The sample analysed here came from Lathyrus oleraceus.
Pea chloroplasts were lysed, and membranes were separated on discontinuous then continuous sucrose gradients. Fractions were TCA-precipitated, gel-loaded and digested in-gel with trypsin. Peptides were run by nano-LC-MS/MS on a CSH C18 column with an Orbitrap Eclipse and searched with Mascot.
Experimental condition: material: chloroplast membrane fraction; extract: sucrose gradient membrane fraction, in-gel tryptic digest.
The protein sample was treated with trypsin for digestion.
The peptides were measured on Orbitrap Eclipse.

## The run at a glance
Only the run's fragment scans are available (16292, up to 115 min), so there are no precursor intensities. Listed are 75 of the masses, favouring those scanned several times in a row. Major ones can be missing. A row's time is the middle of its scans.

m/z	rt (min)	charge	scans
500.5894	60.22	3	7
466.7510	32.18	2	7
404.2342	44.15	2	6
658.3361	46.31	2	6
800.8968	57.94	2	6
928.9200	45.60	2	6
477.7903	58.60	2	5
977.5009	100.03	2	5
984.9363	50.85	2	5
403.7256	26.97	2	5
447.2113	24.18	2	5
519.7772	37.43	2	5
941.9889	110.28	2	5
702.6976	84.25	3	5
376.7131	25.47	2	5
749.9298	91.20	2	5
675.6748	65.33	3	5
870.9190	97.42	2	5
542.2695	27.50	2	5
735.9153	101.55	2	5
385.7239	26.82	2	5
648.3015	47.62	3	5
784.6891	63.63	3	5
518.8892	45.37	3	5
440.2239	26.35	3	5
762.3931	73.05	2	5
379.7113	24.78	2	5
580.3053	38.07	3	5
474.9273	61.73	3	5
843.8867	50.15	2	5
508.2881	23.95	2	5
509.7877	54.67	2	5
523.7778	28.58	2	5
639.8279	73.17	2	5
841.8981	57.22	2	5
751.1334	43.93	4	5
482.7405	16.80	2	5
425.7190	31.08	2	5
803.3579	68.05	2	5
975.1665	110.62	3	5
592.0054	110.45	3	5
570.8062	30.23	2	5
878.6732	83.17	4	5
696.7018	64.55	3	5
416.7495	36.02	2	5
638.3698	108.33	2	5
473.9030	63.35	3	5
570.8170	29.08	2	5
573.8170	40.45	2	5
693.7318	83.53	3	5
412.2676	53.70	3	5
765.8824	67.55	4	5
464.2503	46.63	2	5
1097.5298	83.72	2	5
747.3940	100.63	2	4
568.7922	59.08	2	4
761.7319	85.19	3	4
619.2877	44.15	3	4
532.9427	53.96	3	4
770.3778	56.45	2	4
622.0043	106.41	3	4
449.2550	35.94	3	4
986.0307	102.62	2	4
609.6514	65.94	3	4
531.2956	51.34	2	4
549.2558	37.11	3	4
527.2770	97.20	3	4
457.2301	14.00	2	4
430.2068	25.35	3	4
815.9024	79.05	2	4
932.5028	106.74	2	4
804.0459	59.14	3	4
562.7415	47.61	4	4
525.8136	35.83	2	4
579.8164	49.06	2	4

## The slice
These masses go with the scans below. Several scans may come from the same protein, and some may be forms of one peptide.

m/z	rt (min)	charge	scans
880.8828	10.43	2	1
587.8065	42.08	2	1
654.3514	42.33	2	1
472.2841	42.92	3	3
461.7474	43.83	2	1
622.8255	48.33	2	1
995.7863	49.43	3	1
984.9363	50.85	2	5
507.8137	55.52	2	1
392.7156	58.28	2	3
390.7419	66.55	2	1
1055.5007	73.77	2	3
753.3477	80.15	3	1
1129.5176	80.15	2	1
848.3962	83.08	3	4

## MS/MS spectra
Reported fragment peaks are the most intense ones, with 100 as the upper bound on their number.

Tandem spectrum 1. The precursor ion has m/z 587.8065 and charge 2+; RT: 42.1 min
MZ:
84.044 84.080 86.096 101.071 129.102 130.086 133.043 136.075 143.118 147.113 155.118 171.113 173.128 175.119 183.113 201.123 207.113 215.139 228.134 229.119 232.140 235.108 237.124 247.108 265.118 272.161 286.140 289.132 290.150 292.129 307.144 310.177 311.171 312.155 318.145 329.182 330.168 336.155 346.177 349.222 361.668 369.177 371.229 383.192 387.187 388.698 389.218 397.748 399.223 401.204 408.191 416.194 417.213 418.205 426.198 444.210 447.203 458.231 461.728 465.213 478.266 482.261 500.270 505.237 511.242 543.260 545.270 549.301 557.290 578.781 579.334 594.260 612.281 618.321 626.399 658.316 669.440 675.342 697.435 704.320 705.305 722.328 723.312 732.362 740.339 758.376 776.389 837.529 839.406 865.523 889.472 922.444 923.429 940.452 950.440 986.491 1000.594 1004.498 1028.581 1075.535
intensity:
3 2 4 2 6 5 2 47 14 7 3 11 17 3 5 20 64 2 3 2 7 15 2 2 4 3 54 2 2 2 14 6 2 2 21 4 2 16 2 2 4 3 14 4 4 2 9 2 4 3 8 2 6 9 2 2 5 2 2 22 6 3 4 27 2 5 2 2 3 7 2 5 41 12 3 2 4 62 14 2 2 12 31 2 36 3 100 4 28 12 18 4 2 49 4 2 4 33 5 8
Peptide: VADITGLSGEGR - 0.99
Interpreted peaks: y1+ at 175.119, y2+ at 232.140, y4+ at 418.205, y5+ at 505.237, y6+ at 618.321, y7+ at 675.342, y8+ at 776.389, y8++ at 388.698, y9+ at 889.472, y10+ at 1004.498, y11+ at 1075.535, b2+ at 171.113, b3+ at 286.140, b4+ at 399.223, b5+ at 500.270, b6+ at 557.290, y7-NH3+ at 658.316, y8-H2O+ at 758.376, y10-H2O+ at 986.491, b5-H2O+ at 482.261, a2+ at 143.118, a4+ at 371.229, int. ITG at 272.161, int. DIT-H2O at 312.155, int. DIT at 330.168, int. DITG at 387.187, int. ADIT at 401.204, E-H2O immonium at 84.044, L/I immonium at 86.096
Likely also present: AYTVQFGTC[Carbamidomethyl]K, charge 2, m/z 587.78; its peaks: y1+ at 147.113, b2+ at 235.108, y2+ at 307.144, b3+ at 336.155, y3+ at 408.191, y4+ at 465.213, y5+ at 612.281, y6+ at 740.339, y7+ at 839.406, y8+ at 940.452

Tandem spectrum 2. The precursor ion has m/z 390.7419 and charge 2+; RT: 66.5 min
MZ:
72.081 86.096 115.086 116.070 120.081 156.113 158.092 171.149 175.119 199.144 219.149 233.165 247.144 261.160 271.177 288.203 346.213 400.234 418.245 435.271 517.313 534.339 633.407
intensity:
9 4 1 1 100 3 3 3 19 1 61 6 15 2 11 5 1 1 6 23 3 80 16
Peptide: unidentified

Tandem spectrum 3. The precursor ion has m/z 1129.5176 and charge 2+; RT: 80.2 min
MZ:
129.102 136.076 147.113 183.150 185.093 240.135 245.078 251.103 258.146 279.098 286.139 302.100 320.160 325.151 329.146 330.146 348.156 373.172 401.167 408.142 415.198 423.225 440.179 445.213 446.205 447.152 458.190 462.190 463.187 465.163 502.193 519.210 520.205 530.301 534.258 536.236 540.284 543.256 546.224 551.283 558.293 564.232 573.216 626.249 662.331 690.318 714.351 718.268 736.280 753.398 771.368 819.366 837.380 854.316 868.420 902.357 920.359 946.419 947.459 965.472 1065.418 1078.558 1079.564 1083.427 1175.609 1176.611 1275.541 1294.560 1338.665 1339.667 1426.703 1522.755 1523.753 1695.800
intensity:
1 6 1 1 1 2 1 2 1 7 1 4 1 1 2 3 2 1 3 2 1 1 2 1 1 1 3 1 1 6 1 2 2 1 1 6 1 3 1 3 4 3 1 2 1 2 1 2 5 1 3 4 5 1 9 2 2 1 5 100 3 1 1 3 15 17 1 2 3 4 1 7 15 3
Peptide: YDEGVGDPSYPIPPGYQFEK - 0.99
Interpreted peaks: y1+ at 147.113, y3+ at 423.225, y4+ at 551.283, y5+ at 714.351, y6+ at 771.368, y7+ at 868.420, y8+ at 965.472, y9+ at 1078.558, y10+ at 1175.609, y11+ at 1338.665, y13+ at 1522.755, b2+ at 279.098, b3+ at 408.142, b4+ at 465.163, b5+ at 564.232, b7+ at 736.280, b9+ at 920.359, b10+ at 1083.427, y1-H2O+ at 129.102, y2-H2O+ at 258.146, y4-NH3+ at 534.258, y8-H2O+ at 947.459, b4-H2O+ at 447.152, b5-H2O+ at 546.224, b7-H2O+ at 718.268, b9-H2O+ at 902.357, b10-H2O+ at 1065.418, b12-H2O+ at 1275.541, a2+ at 251.103, a5+ at 536.236, int. PS at 185.093, int. DE at 245.078, int. EGV at 286.139, int. DEG at 302.100, int. GVGD at 329.146, int. PSY-H2O at 330.146, int. PSY at 348.156, int. DEGV at 401.167, int. PPGY at 415.198, int. PGYQ at 446.205, int. PPGYQ at 543.256, int. PSYPI at 558.293, Y immonium at 136.076, y9+ iso1 at 1079.564, y10+ iso1 at 1176.611, y11+ iso1 at 1339.667

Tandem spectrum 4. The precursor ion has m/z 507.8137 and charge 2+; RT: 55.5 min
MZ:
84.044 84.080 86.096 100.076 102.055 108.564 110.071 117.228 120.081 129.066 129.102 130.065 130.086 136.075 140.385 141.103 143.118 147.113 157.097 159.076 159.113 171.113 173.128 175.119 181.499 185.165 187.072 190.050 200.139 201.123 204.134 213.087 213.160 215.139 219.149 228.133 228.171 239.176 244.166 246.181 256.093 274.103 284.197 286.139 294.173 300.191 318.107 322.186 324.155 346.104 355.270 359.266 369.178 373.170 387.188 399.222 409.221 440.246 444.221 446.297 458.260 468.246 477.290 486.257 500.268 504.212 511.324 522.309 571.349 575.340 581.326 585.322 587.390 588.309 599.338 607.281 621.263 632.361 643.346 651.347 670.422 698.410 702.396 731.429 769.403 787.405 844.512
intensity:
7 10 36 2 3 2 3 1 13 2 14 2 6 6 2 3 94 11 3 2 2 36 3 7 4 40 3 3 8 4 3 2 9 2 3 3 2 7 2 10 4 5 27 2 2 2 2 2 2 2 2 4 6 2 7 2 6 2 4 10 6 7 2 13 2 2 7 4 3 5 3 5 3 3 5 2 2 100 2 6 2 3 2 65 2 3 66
Peptide: AVLVGESIVK - 0.50; alternatively AVLVGESLVK - 0.50
Mass alone cannot separate the I and L versions.
Interpreted peaks (top candidate): y1+ at 147.113, y2+ at 246.181, y3+ at 359.266, y4+ at 446.297, y5+ at 575.340, y6+ at 632.361, y7+ at 731.429, y8+ at 844.512, b2+ at 171.113, b3+ at 284.197, y1-H2O+ at 129.102, y1-NH3+ at 130.086, y2-H2O+ at 228.171, a2+ at 143.118, int. VG at 157.097, int. GE-CO at 159.076, int. SI-CO at 173.128, int. VL-CO at 185.165, int. GE at 187.072, int. SI at 201.123, int. VL at 213.160, int. GES-H2O at 256.093, int. GES at 274.103, int. VGE at 286.139, int. SIV at 300.191, int. VGES at 373.170, int. GESI at 387.188, int. LVGE at 399.222, E-H2O immonium at 84.044, K-NH3 immonium at 84.080, L/I immonium at 86.096, E immonium at 102.055

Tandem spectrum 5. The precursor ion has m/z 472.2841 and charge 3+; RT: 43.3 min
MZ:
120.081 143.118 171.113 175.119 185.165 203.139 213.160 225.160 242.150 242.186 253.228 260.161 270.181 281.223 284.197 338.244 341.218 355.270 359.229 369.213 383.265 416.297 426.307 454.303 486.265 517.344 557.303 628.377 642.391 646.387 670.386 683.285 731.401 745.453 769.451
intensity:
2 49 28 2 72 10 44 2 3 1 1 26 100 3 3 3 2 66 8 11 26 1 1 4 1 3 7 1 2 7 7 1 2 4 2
Peptide: TRVEAIVETIKR - 0.90
Interpreted peaks: y1+ at 175.119, y3+ at 416.297, y4+ at 517.344, y5+ at 646.387, y6+ at 745.453, b4+ at 486.265, b5+ at 557.303, b6+ at 670.386, b7+ at 769.451, y5-H2O+ at 628.377, a6+ at 642.391

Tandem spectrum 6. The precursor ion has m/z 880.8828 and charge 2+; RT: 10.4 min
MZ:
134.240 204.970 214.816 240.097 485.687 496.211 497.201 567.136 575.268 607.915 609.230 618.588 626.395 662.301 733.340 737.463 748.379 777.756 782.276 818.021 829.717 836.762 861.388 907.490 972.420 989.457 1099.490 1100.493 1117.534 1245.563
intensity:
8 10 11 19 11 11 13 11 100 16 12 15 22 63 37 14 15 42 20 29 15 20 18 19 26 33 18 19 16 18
Peptide: EEEQQQQQASPDSEK - 0.99
Interpreted peaks: y5+ at 575.268, y6+ at 662.301, y7+ at 733.340, y8+ at 861.388, y9+ at 989.457, y11+ at 1245.563, y9-NH3+ at 972.420, y10-NH3+ at 1100.493

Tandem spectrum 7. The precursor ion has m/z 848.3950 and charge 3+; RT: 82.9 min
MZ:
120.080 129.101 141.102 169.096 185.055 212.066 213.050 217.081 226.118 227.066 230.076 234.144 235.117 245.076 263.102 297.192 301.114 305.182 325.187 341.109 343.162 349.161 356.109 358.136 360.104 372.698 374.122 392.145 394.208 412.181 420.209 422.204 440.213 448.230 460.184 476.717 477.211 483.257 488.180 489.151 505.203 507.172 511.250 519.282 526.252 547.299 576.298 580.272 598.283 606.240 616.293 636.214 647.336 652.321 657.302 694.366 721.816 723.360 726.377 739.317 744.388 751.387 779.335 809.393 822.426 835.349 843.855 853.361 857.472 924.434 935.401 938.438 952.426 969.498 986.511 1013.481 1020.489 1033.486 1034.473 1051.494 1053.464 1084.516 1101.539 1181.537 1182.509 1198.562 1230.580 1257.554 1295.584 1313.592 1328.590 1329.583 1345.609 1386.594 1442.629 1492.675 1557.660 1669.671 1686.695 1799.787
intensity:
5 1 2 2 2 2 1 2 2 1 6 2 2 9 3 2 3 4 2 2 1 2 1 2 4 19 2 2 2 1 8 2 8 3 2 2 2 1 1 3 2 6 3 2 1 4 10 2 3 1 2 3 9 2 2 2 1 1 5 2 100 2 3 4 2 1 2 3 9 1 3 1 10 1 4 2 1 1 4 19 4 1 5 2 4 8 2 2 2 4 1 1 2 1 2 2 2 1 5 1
Peptide: NN[Deamidated]AGFPHNVVFDEDEIPAGVDASK - 0.85; alternatively N[Deamidated]NAGFPHNVVFDEDEIPAGVDASK - 0.10
Localization is not certain.
Interpreted peaks (top candidate): y2+ at 234.144, y3+ at 305.182, y4+ at 420.209, y5+ at 519.282, y6+ at 576.298, y7+ at 647.336, y8+ at 744.388, y8++ at 372.698, y9+ at 857.472, y10+ at 986.511, y11+ at 1101.539, y12+ at 1230.580, y13+ at 1345.609, y14+ at 1492.675, b2+ at 230.076, b3+ at 301.114, b4+ at 358.136, b5+ at 505.203, b7+ at 739.317, b8+ at 853.361, b9+ at 952.426, b9++ at 476.717, b10+ at 1051.494, b10++ at 526.252, b11+ at 1198.562, b12+ at 1313.592, b12++ at 657.302, b13+ at 1442.629, b13++ at 721.816, b14+ at 1557.660, b14++ at 779.335, b15+ at 1686.695, b15++ at 843.855, b16+ at 1799.787, y1-H2O+ at 129.101, y8-H2O+ at 726.377, y10-NH3+ at 969.498, y11-NH3+ at 1084.516, y13-NH3+ at 1328.590, b2-H2O+ at 212.066, b2-NH3+ at 213.050, b4-NH3+ at 341.109, b5-NH3+ at 488.180, b8-H2O+ at 835.349, b9-NH3+ at 935.401, b10-H2O+ at 1033.486, b10-NH3+ at 1034.473, b11-NH3+ at 1181.537, b12-H2O+ at 1295.584, b15-NH3+ at 1669.671, a5+ at 477.211, a9+ at 924.434, int. PA-CO at 141.102, int. PA at 169.096, int. DE-CO at 217.081, int. PAG at 226.118, int. DE-H2O at 227.066, int. PH at 235.117, int. DE at 245.076, int. FD at 263.102, int. PAGV at 325.187, int. AGVD at 343.162, int. PHN at 349.161, int. EDE-H2O at 356.109, int. DED at 360.104, int. EDE at 374.122, int. FDE at 392.145, int. PAGVD at 440.213, int. PHNV at 448.230, int. FDED at 507.172, int. PAGVDA at 511.250, int. PHNVV at 547.299, int. PHNVVF at 694.366, F immonium at 120.080, y13-NH3+ iso1 at 1329.583

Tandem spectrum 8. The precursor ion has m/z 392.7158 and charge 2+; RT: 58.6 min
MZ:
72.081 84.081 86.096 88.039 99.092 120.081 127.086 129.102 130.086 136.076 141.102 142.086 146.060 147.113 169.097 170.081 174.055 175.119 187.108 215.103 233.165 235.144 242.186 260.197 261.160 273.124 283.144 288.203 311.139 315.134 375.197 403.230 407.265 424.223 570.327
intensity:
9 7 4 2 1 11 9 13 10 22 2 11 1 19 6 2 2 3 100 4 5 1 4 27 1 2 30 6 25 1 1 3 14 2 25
Peptide: no confident match

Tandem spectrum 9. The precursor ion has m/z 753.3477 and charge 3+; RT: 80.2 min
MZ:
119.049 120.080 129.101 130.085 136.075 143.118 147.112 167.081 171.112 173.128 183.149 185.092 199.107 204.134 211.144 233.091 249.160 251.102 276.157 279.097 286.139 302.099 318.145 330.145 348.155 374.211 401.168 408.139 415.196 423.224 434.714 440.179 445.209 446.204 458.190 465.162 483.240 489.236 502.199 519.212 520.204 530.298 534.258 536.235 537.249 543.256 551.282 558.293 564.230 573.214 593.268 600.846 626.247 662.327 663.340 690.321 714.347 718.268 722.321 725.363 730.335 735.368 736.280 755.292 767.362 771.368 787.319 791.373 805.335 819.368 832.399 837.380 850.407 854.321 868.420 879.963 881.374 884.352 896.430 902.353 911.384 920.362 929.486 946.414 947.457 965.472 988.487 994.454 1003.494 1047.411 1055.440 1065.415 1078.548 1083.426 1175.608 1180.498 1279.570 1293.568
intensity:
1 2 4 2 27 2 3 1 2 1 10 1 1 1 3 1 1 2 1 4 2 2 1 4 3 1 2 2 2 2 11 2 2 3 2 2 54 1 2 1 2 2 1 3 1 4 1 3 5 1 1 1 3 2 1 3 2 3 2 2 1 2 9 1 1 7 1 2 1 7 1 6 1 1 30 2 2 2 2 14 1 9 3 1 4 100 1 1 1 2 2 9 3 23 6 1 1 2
The same neutral mass as scan 3, in a different charge state and at about the same time. The peaks in common include that scan's y3+, y4+, y5+, y6+, y7+, y8+, y9+ and y10+.
Peptide: YDEGVGDPSYPIPPGYQFEK - 0.99
Interpreted peaks: y1+ at 147.112, y2+ at 276.157, y3+ at 423.224, y4+ at 551.282, y5+ at 714.347, y6+ at 771.368, y7+ at 868.420, y7++ at 434.714, y8+ at 965.472, y8++ at 483.240, y9+ at 1078.548, y10+ at 1175.608, b2+ at 279.097, b3+ at 408.139, b4+ at 465.162, b5+ at 564.230, b7+ at 736.280, b9+ at 920.362, b10+ at 1083.426, b12+ at 1293.568, y1-H2O+ at 129.101, y1-NH3+ at 130.085, y4-NH3+ at 534.258, y7-H2O+ at 850.407, y8-H2O+ at 947.457, b7-H2O+ at 718.268, b9-H2O+ at 902.353, b10-H2O+ at 1065.415, a2+ at 251.102, a5+ at 536.235, int. PS-H2O at 167.081, int. PI-CO at 183.149, int. PS at 185.092, int. PI at 211.144, int. EGV at 286.139, int. DEG at 302.099, int. PGY at 318.145, int. PSY-H2O at 330.145, int. PSY at 348.155, int. DEGV at 401.168, int. PPGY at 415.196, int. PSYP at 445.209, int. PGYQ at 446.204, int. PPGYQ at 543.256, int. PSYPI at 558.293, int. PGYQF at 593.268, int. PPGYQF at 690.321, F immonium at 120.080, Y immonium at 136.075

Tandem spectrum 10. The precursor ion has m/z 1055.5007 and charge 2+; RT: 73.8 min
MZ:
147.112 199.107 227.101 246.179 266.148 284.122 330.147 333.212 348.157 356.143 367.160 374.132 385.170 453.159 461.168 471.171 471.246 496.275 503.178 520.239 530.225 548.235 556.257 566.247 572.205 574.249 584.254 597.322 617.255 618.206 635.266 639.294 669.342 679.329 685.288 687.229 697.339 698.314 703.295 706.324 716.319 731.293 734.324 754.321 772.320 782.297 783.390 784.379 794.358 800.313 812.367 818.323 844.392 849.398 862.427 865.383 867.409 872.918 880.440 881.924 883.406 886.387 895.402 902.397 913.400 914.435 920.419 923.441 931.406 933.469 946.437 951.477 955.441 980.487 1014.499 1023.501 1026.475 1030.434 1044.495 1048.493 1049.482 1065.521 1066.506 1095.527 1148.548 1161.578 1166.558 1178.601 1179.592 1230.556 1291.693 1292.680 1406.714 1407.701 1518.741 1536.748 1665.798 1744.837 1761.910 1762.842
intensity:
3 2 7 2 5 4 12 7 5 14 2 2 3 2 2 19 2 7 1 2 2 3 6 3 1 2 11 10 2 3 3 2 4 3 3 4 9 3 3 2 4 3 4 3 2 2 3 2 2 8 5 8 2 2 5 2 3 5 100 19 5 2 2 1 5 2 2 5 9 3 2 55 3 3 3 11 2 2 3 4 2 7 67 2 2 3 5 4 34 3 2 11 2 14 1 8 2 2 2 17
Peptide: ISM[Oxidation]PEEDLLN[Deamidated]APGETYSVK - 0.99
Interpreted peaks: y1+ at 147.112, y2+ at 246.179, y3+ at 333.212, y4+ at 496.275, y5+ at 597.322, y7+ at 783.390, y8+ at 880.440, y9+ at 951.477, y10+ at 1066.506, y11+ at 1179.592, y12+ at 1292.680, y13+ at 1407.701, y14+ at 1536.748, y15+ at 1665.798, y16+ at 1762.842, y16++ at 881.924, y17++ at 955.441, b3+ at 348.157, b5+ at 574.249, b6+ at 703.295, b7+ at 818.323, b8+ at 931.406, b9+ at 1044.495, b11+ at 1230.556, y8-H2O+ at 862.427, y9-H2O+ at 933.469, y10-H2O+ at 1048.493, y10-NH3+ at 1049.482, y11-H2O+ at 1161.578, y14-H2O+ at 1518.741, y16-H2O+ at 1744.837, y16-H2O++ at 872.918, y17-CH4SO++ at 923.441, y17-H2O++ at 946.437, b3-H2O+ at 330.147, b6-CH4SO+ at 639.294, b6-H2O+ at 685.288, b7-CH4SO+ at 754.321, b7-H2O+ at 800.313, b8-CH4SO+ at 867.409, b8-H2O+ at 913.400, b9-CH4SO+ at 980.487, b9-H2O+ at 1026.475, b10-CH4SO+ at 1095.527, b11-CH4SO+ at 1166.558, parent-CH4SO++ at 1023.501, int. PE-CO at 199.107, int. PE at 227.101, int. N[Deamidated]AP at 284.122, int. PEE at 356.143, int. PGET at 385.170, int. SM[Oxidation]PE at 461.168, int. PEED at 471.171, int. EDLL at 471.246, int. M[Oxidation]PEE at 503.178, int. PGETY at 548.235, int. PEEDL at 584.254, int. PGETYS at 635.266, int. PEEDLL at 697.339

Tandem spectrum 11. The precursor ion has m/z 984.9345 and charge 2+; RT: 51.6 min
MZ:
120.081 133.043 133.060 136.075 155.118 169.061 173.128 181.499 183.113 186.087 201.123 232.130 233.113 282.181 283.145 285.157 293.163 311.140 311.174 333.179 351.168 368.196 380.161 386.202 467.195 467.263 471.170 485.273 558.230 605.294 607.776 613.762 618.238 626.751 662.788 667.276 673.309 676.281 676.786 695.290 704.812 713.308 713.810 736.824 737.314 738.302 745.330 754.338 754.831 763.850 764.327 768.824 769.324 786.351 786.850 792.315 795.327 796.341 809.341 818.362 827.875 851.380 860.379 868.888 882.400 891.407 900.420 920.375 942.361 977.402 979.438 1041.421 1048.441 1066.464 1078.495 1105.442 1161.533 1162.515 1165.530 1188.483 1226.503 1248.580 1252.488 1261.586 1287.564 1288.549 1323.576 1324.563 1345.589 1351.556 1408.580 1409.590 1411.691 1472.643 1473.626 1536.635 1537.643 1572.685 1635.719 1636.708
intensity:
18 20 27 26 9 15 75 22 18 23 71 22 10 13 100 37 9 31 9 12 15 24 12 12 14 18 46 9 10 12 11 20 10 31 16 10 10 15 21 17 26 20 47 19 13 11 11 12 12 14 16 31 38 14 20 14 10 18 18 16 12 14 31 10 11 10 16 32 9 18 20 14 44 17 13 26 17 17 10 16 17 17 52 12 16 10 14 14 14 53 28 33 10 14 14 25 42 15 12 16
Peptide: FYC[Carbamidomethyl]SPHQGAGM[Oxidation]VGQVTVN[Deamidated] - 0.70; alternatively FYC[Carbamidomethyl]SPHQGAGM[Oxidation]VGQVTVN isolated at M+1 - 0.20
Interpreted peaks (top candidate): y2+ at 233.113, y14+ at 1411.691, b2+ at 311.140, b3+ at 471.170, b6+ at 792.315, b7+ at 920.375, b8+ at 977.402, b9+ at 1048.441, b10+ at 1105.442, b11+ at 1252.488, b11++ at 626.751, b12+ at 1351.556, b12++ at 676.281, b13+ at 1408.580, b14+ at 1536.635, b14++ at 768.824, b15+ at 1635.719, b15++ at 818.362, b16++ at 868.888, b11-NH3++ at 618.238, b12-CH4SO+ at 1287.564, b12-H2O++ at 667.276, b14-CH4SO+ at 1472.643, b15-H2O++ at 809.341, b16-NH3++ at 860.379, a2+ at 283.145, int. GAG at 186.087, int. VGQ at 285.157, int. GQVT at 386.202, F immonium at 120.081, C(cam) immonium at 133.043, Y immonium at 136.075, b12++ iso1 at 676.786, b14++ iso1 at 769.324, b13+ iso1 at 1409.590, b14+ iso1 at 1537.643

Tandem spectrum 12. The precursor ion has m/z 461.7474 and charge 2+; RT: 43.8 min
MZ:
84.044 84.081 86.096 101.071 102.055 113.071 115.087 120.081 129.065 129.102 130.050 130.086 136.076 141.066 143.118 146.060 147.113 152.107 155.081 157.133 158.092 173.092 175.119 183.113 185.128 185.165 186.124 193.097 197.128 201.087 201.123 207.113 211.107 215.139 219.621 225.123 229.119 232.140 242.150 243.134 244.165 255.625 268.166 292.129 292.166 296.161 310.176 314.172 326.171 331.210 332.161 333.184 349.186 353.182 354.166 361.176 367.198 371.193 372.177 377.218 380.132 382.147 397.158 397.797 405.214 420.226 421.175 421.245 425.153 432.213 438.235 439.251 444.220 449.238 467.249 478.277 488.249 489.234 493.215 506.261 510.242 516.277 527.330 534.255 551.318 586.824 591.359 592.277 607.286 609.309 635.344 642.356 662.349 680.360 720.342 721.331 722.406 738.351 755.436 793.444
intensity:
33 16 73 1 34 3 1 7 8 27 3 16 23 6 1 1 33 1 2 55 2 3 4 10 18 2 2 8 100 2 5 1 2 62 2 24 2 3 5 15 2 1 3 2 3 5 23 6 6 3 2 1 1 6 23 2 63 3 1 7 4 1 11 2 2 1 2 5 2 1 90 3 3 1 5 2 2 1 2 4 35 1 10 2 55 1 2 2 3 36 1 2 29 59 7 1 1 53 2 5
Peptide: ELELAGYK - 0.99
Interpreted peaks: y1+ at 147.113, y2+ at 310.176, y3+ at 367.198, y4+ at 438.235, y4++ at 219.621, y5+ at 551.318, y6+ at 680.360, y7+ at 793.444, b2+ at 243.134, b3+ at 372.177, y1-H2O+ at 129.102, y1-NH3+ at 130.086, y2-H2O+ at 292.166, y3-H2O+ at 349.186, y4-H2O+ at 420.226, y4-NH3++ at 211.107, y6-H2O+ at 662.349, b2-H2O+ at 225.123, b3-H2O+ at 354.166, b4-H2O+ at 467.249, a1+ at 102.055, a2+ at 215.139, int. AG-CO at 101.071, int. AG at 129.065, int. LA-CO at 157.133, int. LA at 185.128, int. LAG at 242.150, int. AGY at 292.129, int. ELA-H2O at 296.161, int. ELA at 314.172, int. ELAG at 371.193, int. LAGY at 405.214, E-H2O immonium at 84.044, K-NH3 immonium at 84.081, L/I immonium at 86.096, Y immonium at 136.076

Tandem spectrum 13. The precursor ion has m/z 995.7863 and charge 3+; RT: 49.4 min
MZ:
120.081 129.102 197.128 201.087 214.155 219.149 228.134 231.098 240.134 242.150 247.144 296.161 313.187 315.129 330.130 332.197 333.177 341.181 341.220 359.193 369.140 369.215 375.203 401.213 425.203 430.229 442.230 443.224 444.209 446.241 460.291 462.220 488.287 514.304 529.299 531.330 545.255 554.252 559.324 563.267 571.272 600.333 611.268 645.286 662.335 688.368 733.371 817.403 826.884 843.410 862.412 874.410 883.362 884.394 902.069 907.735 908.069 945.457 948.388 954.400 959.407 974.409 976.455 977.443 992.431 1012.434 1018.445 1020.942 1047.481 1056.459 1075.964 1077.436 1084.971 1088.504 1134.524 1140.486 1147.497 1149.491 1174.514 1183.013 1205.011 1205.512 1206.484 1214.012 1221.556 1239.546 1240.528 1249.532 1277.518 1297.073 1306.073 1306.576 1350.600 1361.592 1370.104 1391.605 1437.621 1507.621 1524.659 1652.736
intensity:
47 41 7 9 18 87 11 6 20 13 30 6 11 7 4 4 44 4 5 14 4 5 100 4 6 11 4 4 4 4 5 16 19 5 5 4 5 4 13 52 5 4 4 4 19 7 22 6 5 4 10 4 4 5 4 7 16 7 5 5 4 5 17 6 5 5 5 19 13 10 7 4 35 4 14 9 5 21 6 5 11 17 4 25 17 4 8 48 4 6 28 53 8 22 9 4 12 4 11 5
Peptide: FVQLAEEGAGSEDKSSESSANEAVTEKAD - 0.99
Interpreted peaks: y3+ at 333.177, y4+ at 462.220, y5+ at 563.267, y6+ at 662.335, y7+ at 733.371, y8+ at 862.412, y9+ at 976.455, y10+ at 1047.481, y11+ at 1134.524, y12+ at 1221.556, y13+ at 1350.600, y14+ at 1437.621, y15+ at 1524.659, y16+ at 1652.736, y16++ at 826.884, y17++ at 884.394, y19++ at 992.431, y20++ at 1020.942, y21++ at 1056.459, y22++ at 1084.971, y23++ at 1149.491, y24++ at 1214.012, y25++ at 1249.532, y26++ at 1306.073, y27++ at 1370.104, b2+ at 247.144, b3+ at 375.203, b4+ at 488.287, b5+ at 559.324, b6+ at 688.368, b7+ at 817.403, b9+ at 945.457, y4-H2O+ at 444.209, y5-H2O+ at 545.255, y15-NH3+ at 1507.621, y20-NH3++ at 1012.434, y22-H2O++ at 1075.964, y23-H2O++ at 1140.486, y24-H2O++ at 1205.011, y24-NH3++ at 1205.512, y25-H2O++ at 1240.528, y26-H2O++ at 1297.073, y27-NH3++ at 1361.592, a2+ at 219.149, a4+ at 460.291, a5+ at 531.330, int. AE at 201.087, int. QL-CO at 214.155, int. VQ at 228.134, int. TE at 231.098, int. QL at 242.150, int. QLA at 313.187, int. ANE at 315.129, int. AEE at 330.130, int. TEK-H2O at 341.181, int. VQL at 341.220, int. TEK at 359.193, int. TEKA at 430.229, int. QLAE at 442.230, F immonium at 120.081, y26++ iso1 at 1306.576

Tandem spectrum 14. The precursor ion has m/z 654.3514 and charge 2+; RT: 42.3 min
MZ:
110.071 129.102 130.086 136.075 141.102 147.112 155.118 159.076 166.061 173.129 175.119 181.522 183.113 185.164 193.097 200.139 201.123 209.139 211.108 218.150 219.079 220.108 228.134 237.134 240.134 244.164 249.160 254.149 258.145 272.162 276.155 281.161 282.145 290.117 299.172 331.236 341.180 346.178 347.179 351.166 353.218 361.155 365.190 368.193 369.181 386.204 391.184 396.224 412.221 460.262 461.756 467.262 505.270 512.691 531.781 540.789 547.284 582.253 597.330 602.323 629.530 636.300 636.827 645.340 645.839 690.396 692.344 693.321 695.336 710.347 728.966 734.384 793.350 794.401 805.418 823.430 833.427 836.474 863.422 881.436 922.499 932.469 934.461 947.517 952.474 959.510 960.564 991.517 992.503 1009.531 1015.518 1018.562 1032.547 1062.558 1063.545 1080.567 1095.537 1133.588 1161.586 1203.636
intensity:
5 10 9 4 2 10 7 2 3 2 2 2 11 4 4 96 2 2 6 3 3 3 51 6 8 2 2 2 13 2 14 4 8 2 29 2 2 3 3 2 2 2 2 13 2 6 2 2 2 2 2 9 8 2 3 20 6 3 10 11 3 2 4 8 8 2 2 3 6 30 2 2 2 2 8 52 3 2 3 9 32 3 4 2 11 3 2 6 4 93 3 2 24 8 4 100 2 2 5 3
Peptide: NLASVIYRDEK - 0.99
Interpreted peaks: y1+ at 147.112, y2+ at 276.155, y3+ at 391.184, y4+ at 547.284, y5+ at 710.347, y6+ at 823.430, y6++ at 412.221, y7+ at 922.499, y7++ at 461.756, y8+ at 1009.531, y8++ at 505.270, y9+ at 1080.567, y9++ at 540.789, y10++ at 597.330, b2+ at 228.134, b3+ at 299.172, b4+ at 386.204, b9+ at 1032.547, b10+ at 1161.586, y1-H2O+ at 129.102, y1-NH3+ at 130.086, y2-H2O+ at 258.145, y5-NH3+ at 693.321, y6-H2O+ at 805.418, y8-H2O+ at 991.517, y8-NH3+ at 992.503, y9-H2O+ at 1062.558, y9-NH3+ at 1063.545, y9-H2O++ at 531.781, b2-NH3+ at 211.108, b3-H2O+ at 281.161, b3-NH3+ at 282.145, b4-H2O+ at 368.193, b4-NH3+ at 369.181, b5-H2O+ at 467.262, b9-NH3+ at 1015.518, a2+ at 200.139, a10+ at 1133.588, parent-H2O++ at 645.340, parent-NH3++ at 645.839, int. AS at 159.076, int. LAS-H2O at 254.149, int. LAS at 272.162, Y immonium at 136.075

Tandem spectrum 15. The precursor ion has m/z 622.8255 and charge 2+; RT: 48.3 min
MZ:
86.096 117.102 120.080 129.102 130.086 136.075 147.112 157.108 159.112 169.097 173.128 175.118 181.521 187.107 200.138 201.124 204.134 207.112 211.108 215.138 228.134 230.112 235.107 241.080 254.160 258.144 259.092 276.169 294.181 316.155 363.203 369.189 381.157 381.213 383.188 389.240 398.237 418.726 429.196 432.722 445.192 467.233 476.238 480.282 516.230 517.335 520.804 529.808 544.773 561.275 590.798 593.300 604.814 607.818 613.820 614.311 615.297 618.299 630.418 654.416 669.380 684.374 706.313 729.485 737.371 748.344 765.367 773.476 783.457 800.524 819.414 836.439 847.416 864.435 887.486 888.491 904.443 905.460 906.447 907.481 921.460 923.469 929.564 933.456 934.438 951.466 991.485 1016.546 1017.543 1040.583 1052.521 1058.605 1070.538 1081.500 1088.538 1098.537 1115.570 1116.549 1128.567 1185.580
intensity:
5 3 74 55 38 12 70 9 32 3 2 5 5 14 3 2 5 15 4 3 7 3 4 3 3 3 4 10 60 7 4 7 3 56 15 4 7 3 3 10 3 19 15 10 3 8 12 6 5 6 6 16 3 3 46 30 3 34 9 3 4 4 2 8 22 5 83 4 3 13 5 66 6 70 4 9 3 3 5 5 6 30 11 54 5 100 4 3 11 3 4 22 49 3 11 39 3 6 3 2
Peptide: RPSGYGFVSFK - 0.99
Interpreted peaks: y1+ at 147.112, y2+ at 294.181, y3+ at 381.213, y4+ at 480.282, y6+ at 684.374, y9+ at 991.485, y10+ at 1088.538, y10++ at 544.773, b2+ at 254.160, b5+ at 561.275, b6+ at 618.299, b7+ at 765.367, b7++ at 383.188, b8+ at 864.435, b8++ at 432.722, b9+ at 951.466, b9++ at 476.238, b10+ at 1098.537, y1-H2O+ at 129.102, y1-NH3+ at 130.086, y2-H2O+ at 276.169, y3-H2O+ at 363.203, y10-H2O+ at 1070.538, b7-NH3+ at 748.344, b8-NH3+ at 847.416, b9-H2O+ at 933.456, b9-NH3+ at 934.438, b9-H2O++ at 467.233, b10-NH3+ at 1081.500, a7+ at 737.371, a8+ at 836.439, a9+ at 923.469, parent-H2O++ at 613.820, parent-NH3++ at 614.311, int. VS-CO at 159.112, int. VS-H2O at 169.097, int. VS at 187.107, int. SF-CO at 207.112, int. SF at 235.107, F immonium at 120.080, Y immonium at 136.075

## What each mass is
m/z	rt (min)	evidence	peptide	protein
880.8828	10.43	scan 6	EEEQQQQQASPDSEK	Rubredoxin-like domain-containing protein (A0A9D5ADT6)
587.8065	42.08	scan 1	VADITGLSGEGR	Acyl-[acyl-carrier-protein] desaturase (A0A9D4ZWV4)
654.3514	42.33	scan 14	NLASVIYRDEK	Protein hhl1 (A0A9D4WT78)
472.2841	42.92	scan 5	TRVEAIVETIKR	atpE
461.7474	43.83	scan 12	ELELAGYK	phosphoglycolate phosphatase (A0A9D5B3P2)
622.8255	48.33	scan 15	RPSGYGFVSFK	RRM domain-containing protein (A0A9D4WMP7)
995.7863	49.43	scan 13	FVQLAEEGAGSEDKSSESSANEAVTEKAD	RRM domain-containing protein (A0A9D4WMP7)
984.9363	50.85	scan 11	FYC[Carbamidomethyl]SPHQGAGM[Oxidation]VGQVTVN[Deamidated] (modification uncertain)	PETE
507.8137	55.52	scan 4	AVLVGESIVK (I or L uncertain)	indole-3-glycerol-phosphate synthase (A0A9D5BPV9)
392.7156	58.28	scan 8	no label	-
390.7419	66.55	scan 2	no label	-
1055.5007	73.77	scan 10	ISM[Oxidation]PEEDLLN[Deamidated]APGETYSVK	PETE
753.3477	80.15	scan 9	YDEGVGDPSYPIPPGYQFEK	Rubredoxin-like domain-containing protein (A0A9D5ADT6)
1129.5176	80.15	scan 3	YDEGVGDPSYPIPPGYQFEK	Rubredoxin-like domain-containing protein (A0A9D5ADT6)
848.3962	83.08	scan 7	NN[Deamidated]AGFPHNVVFDEDEIPAGVDASK (site uncertain)	PETE

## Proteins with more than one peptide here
- Scans 3, 6 and 9: 2 peptides of Rubredoxin-like domain-containing protein (KIW84_051357, A0A9D5ADT6). These scans cover residues 55-69 and 93-112 of its 179 residues.
- Scans 7, 10 and 11: 3 peptides of Plastocyanin, chloroplastic (PETE, P16002). These scans cover residues 100-142 and 151-168 of its 168 residues.
- Scans 13 and 15: 2 peptides of RRM domain-containing protein (KIW84_051668, A0A9D4WMP7). These scans cover residues 229-239 and 269-297 of its 297 residues.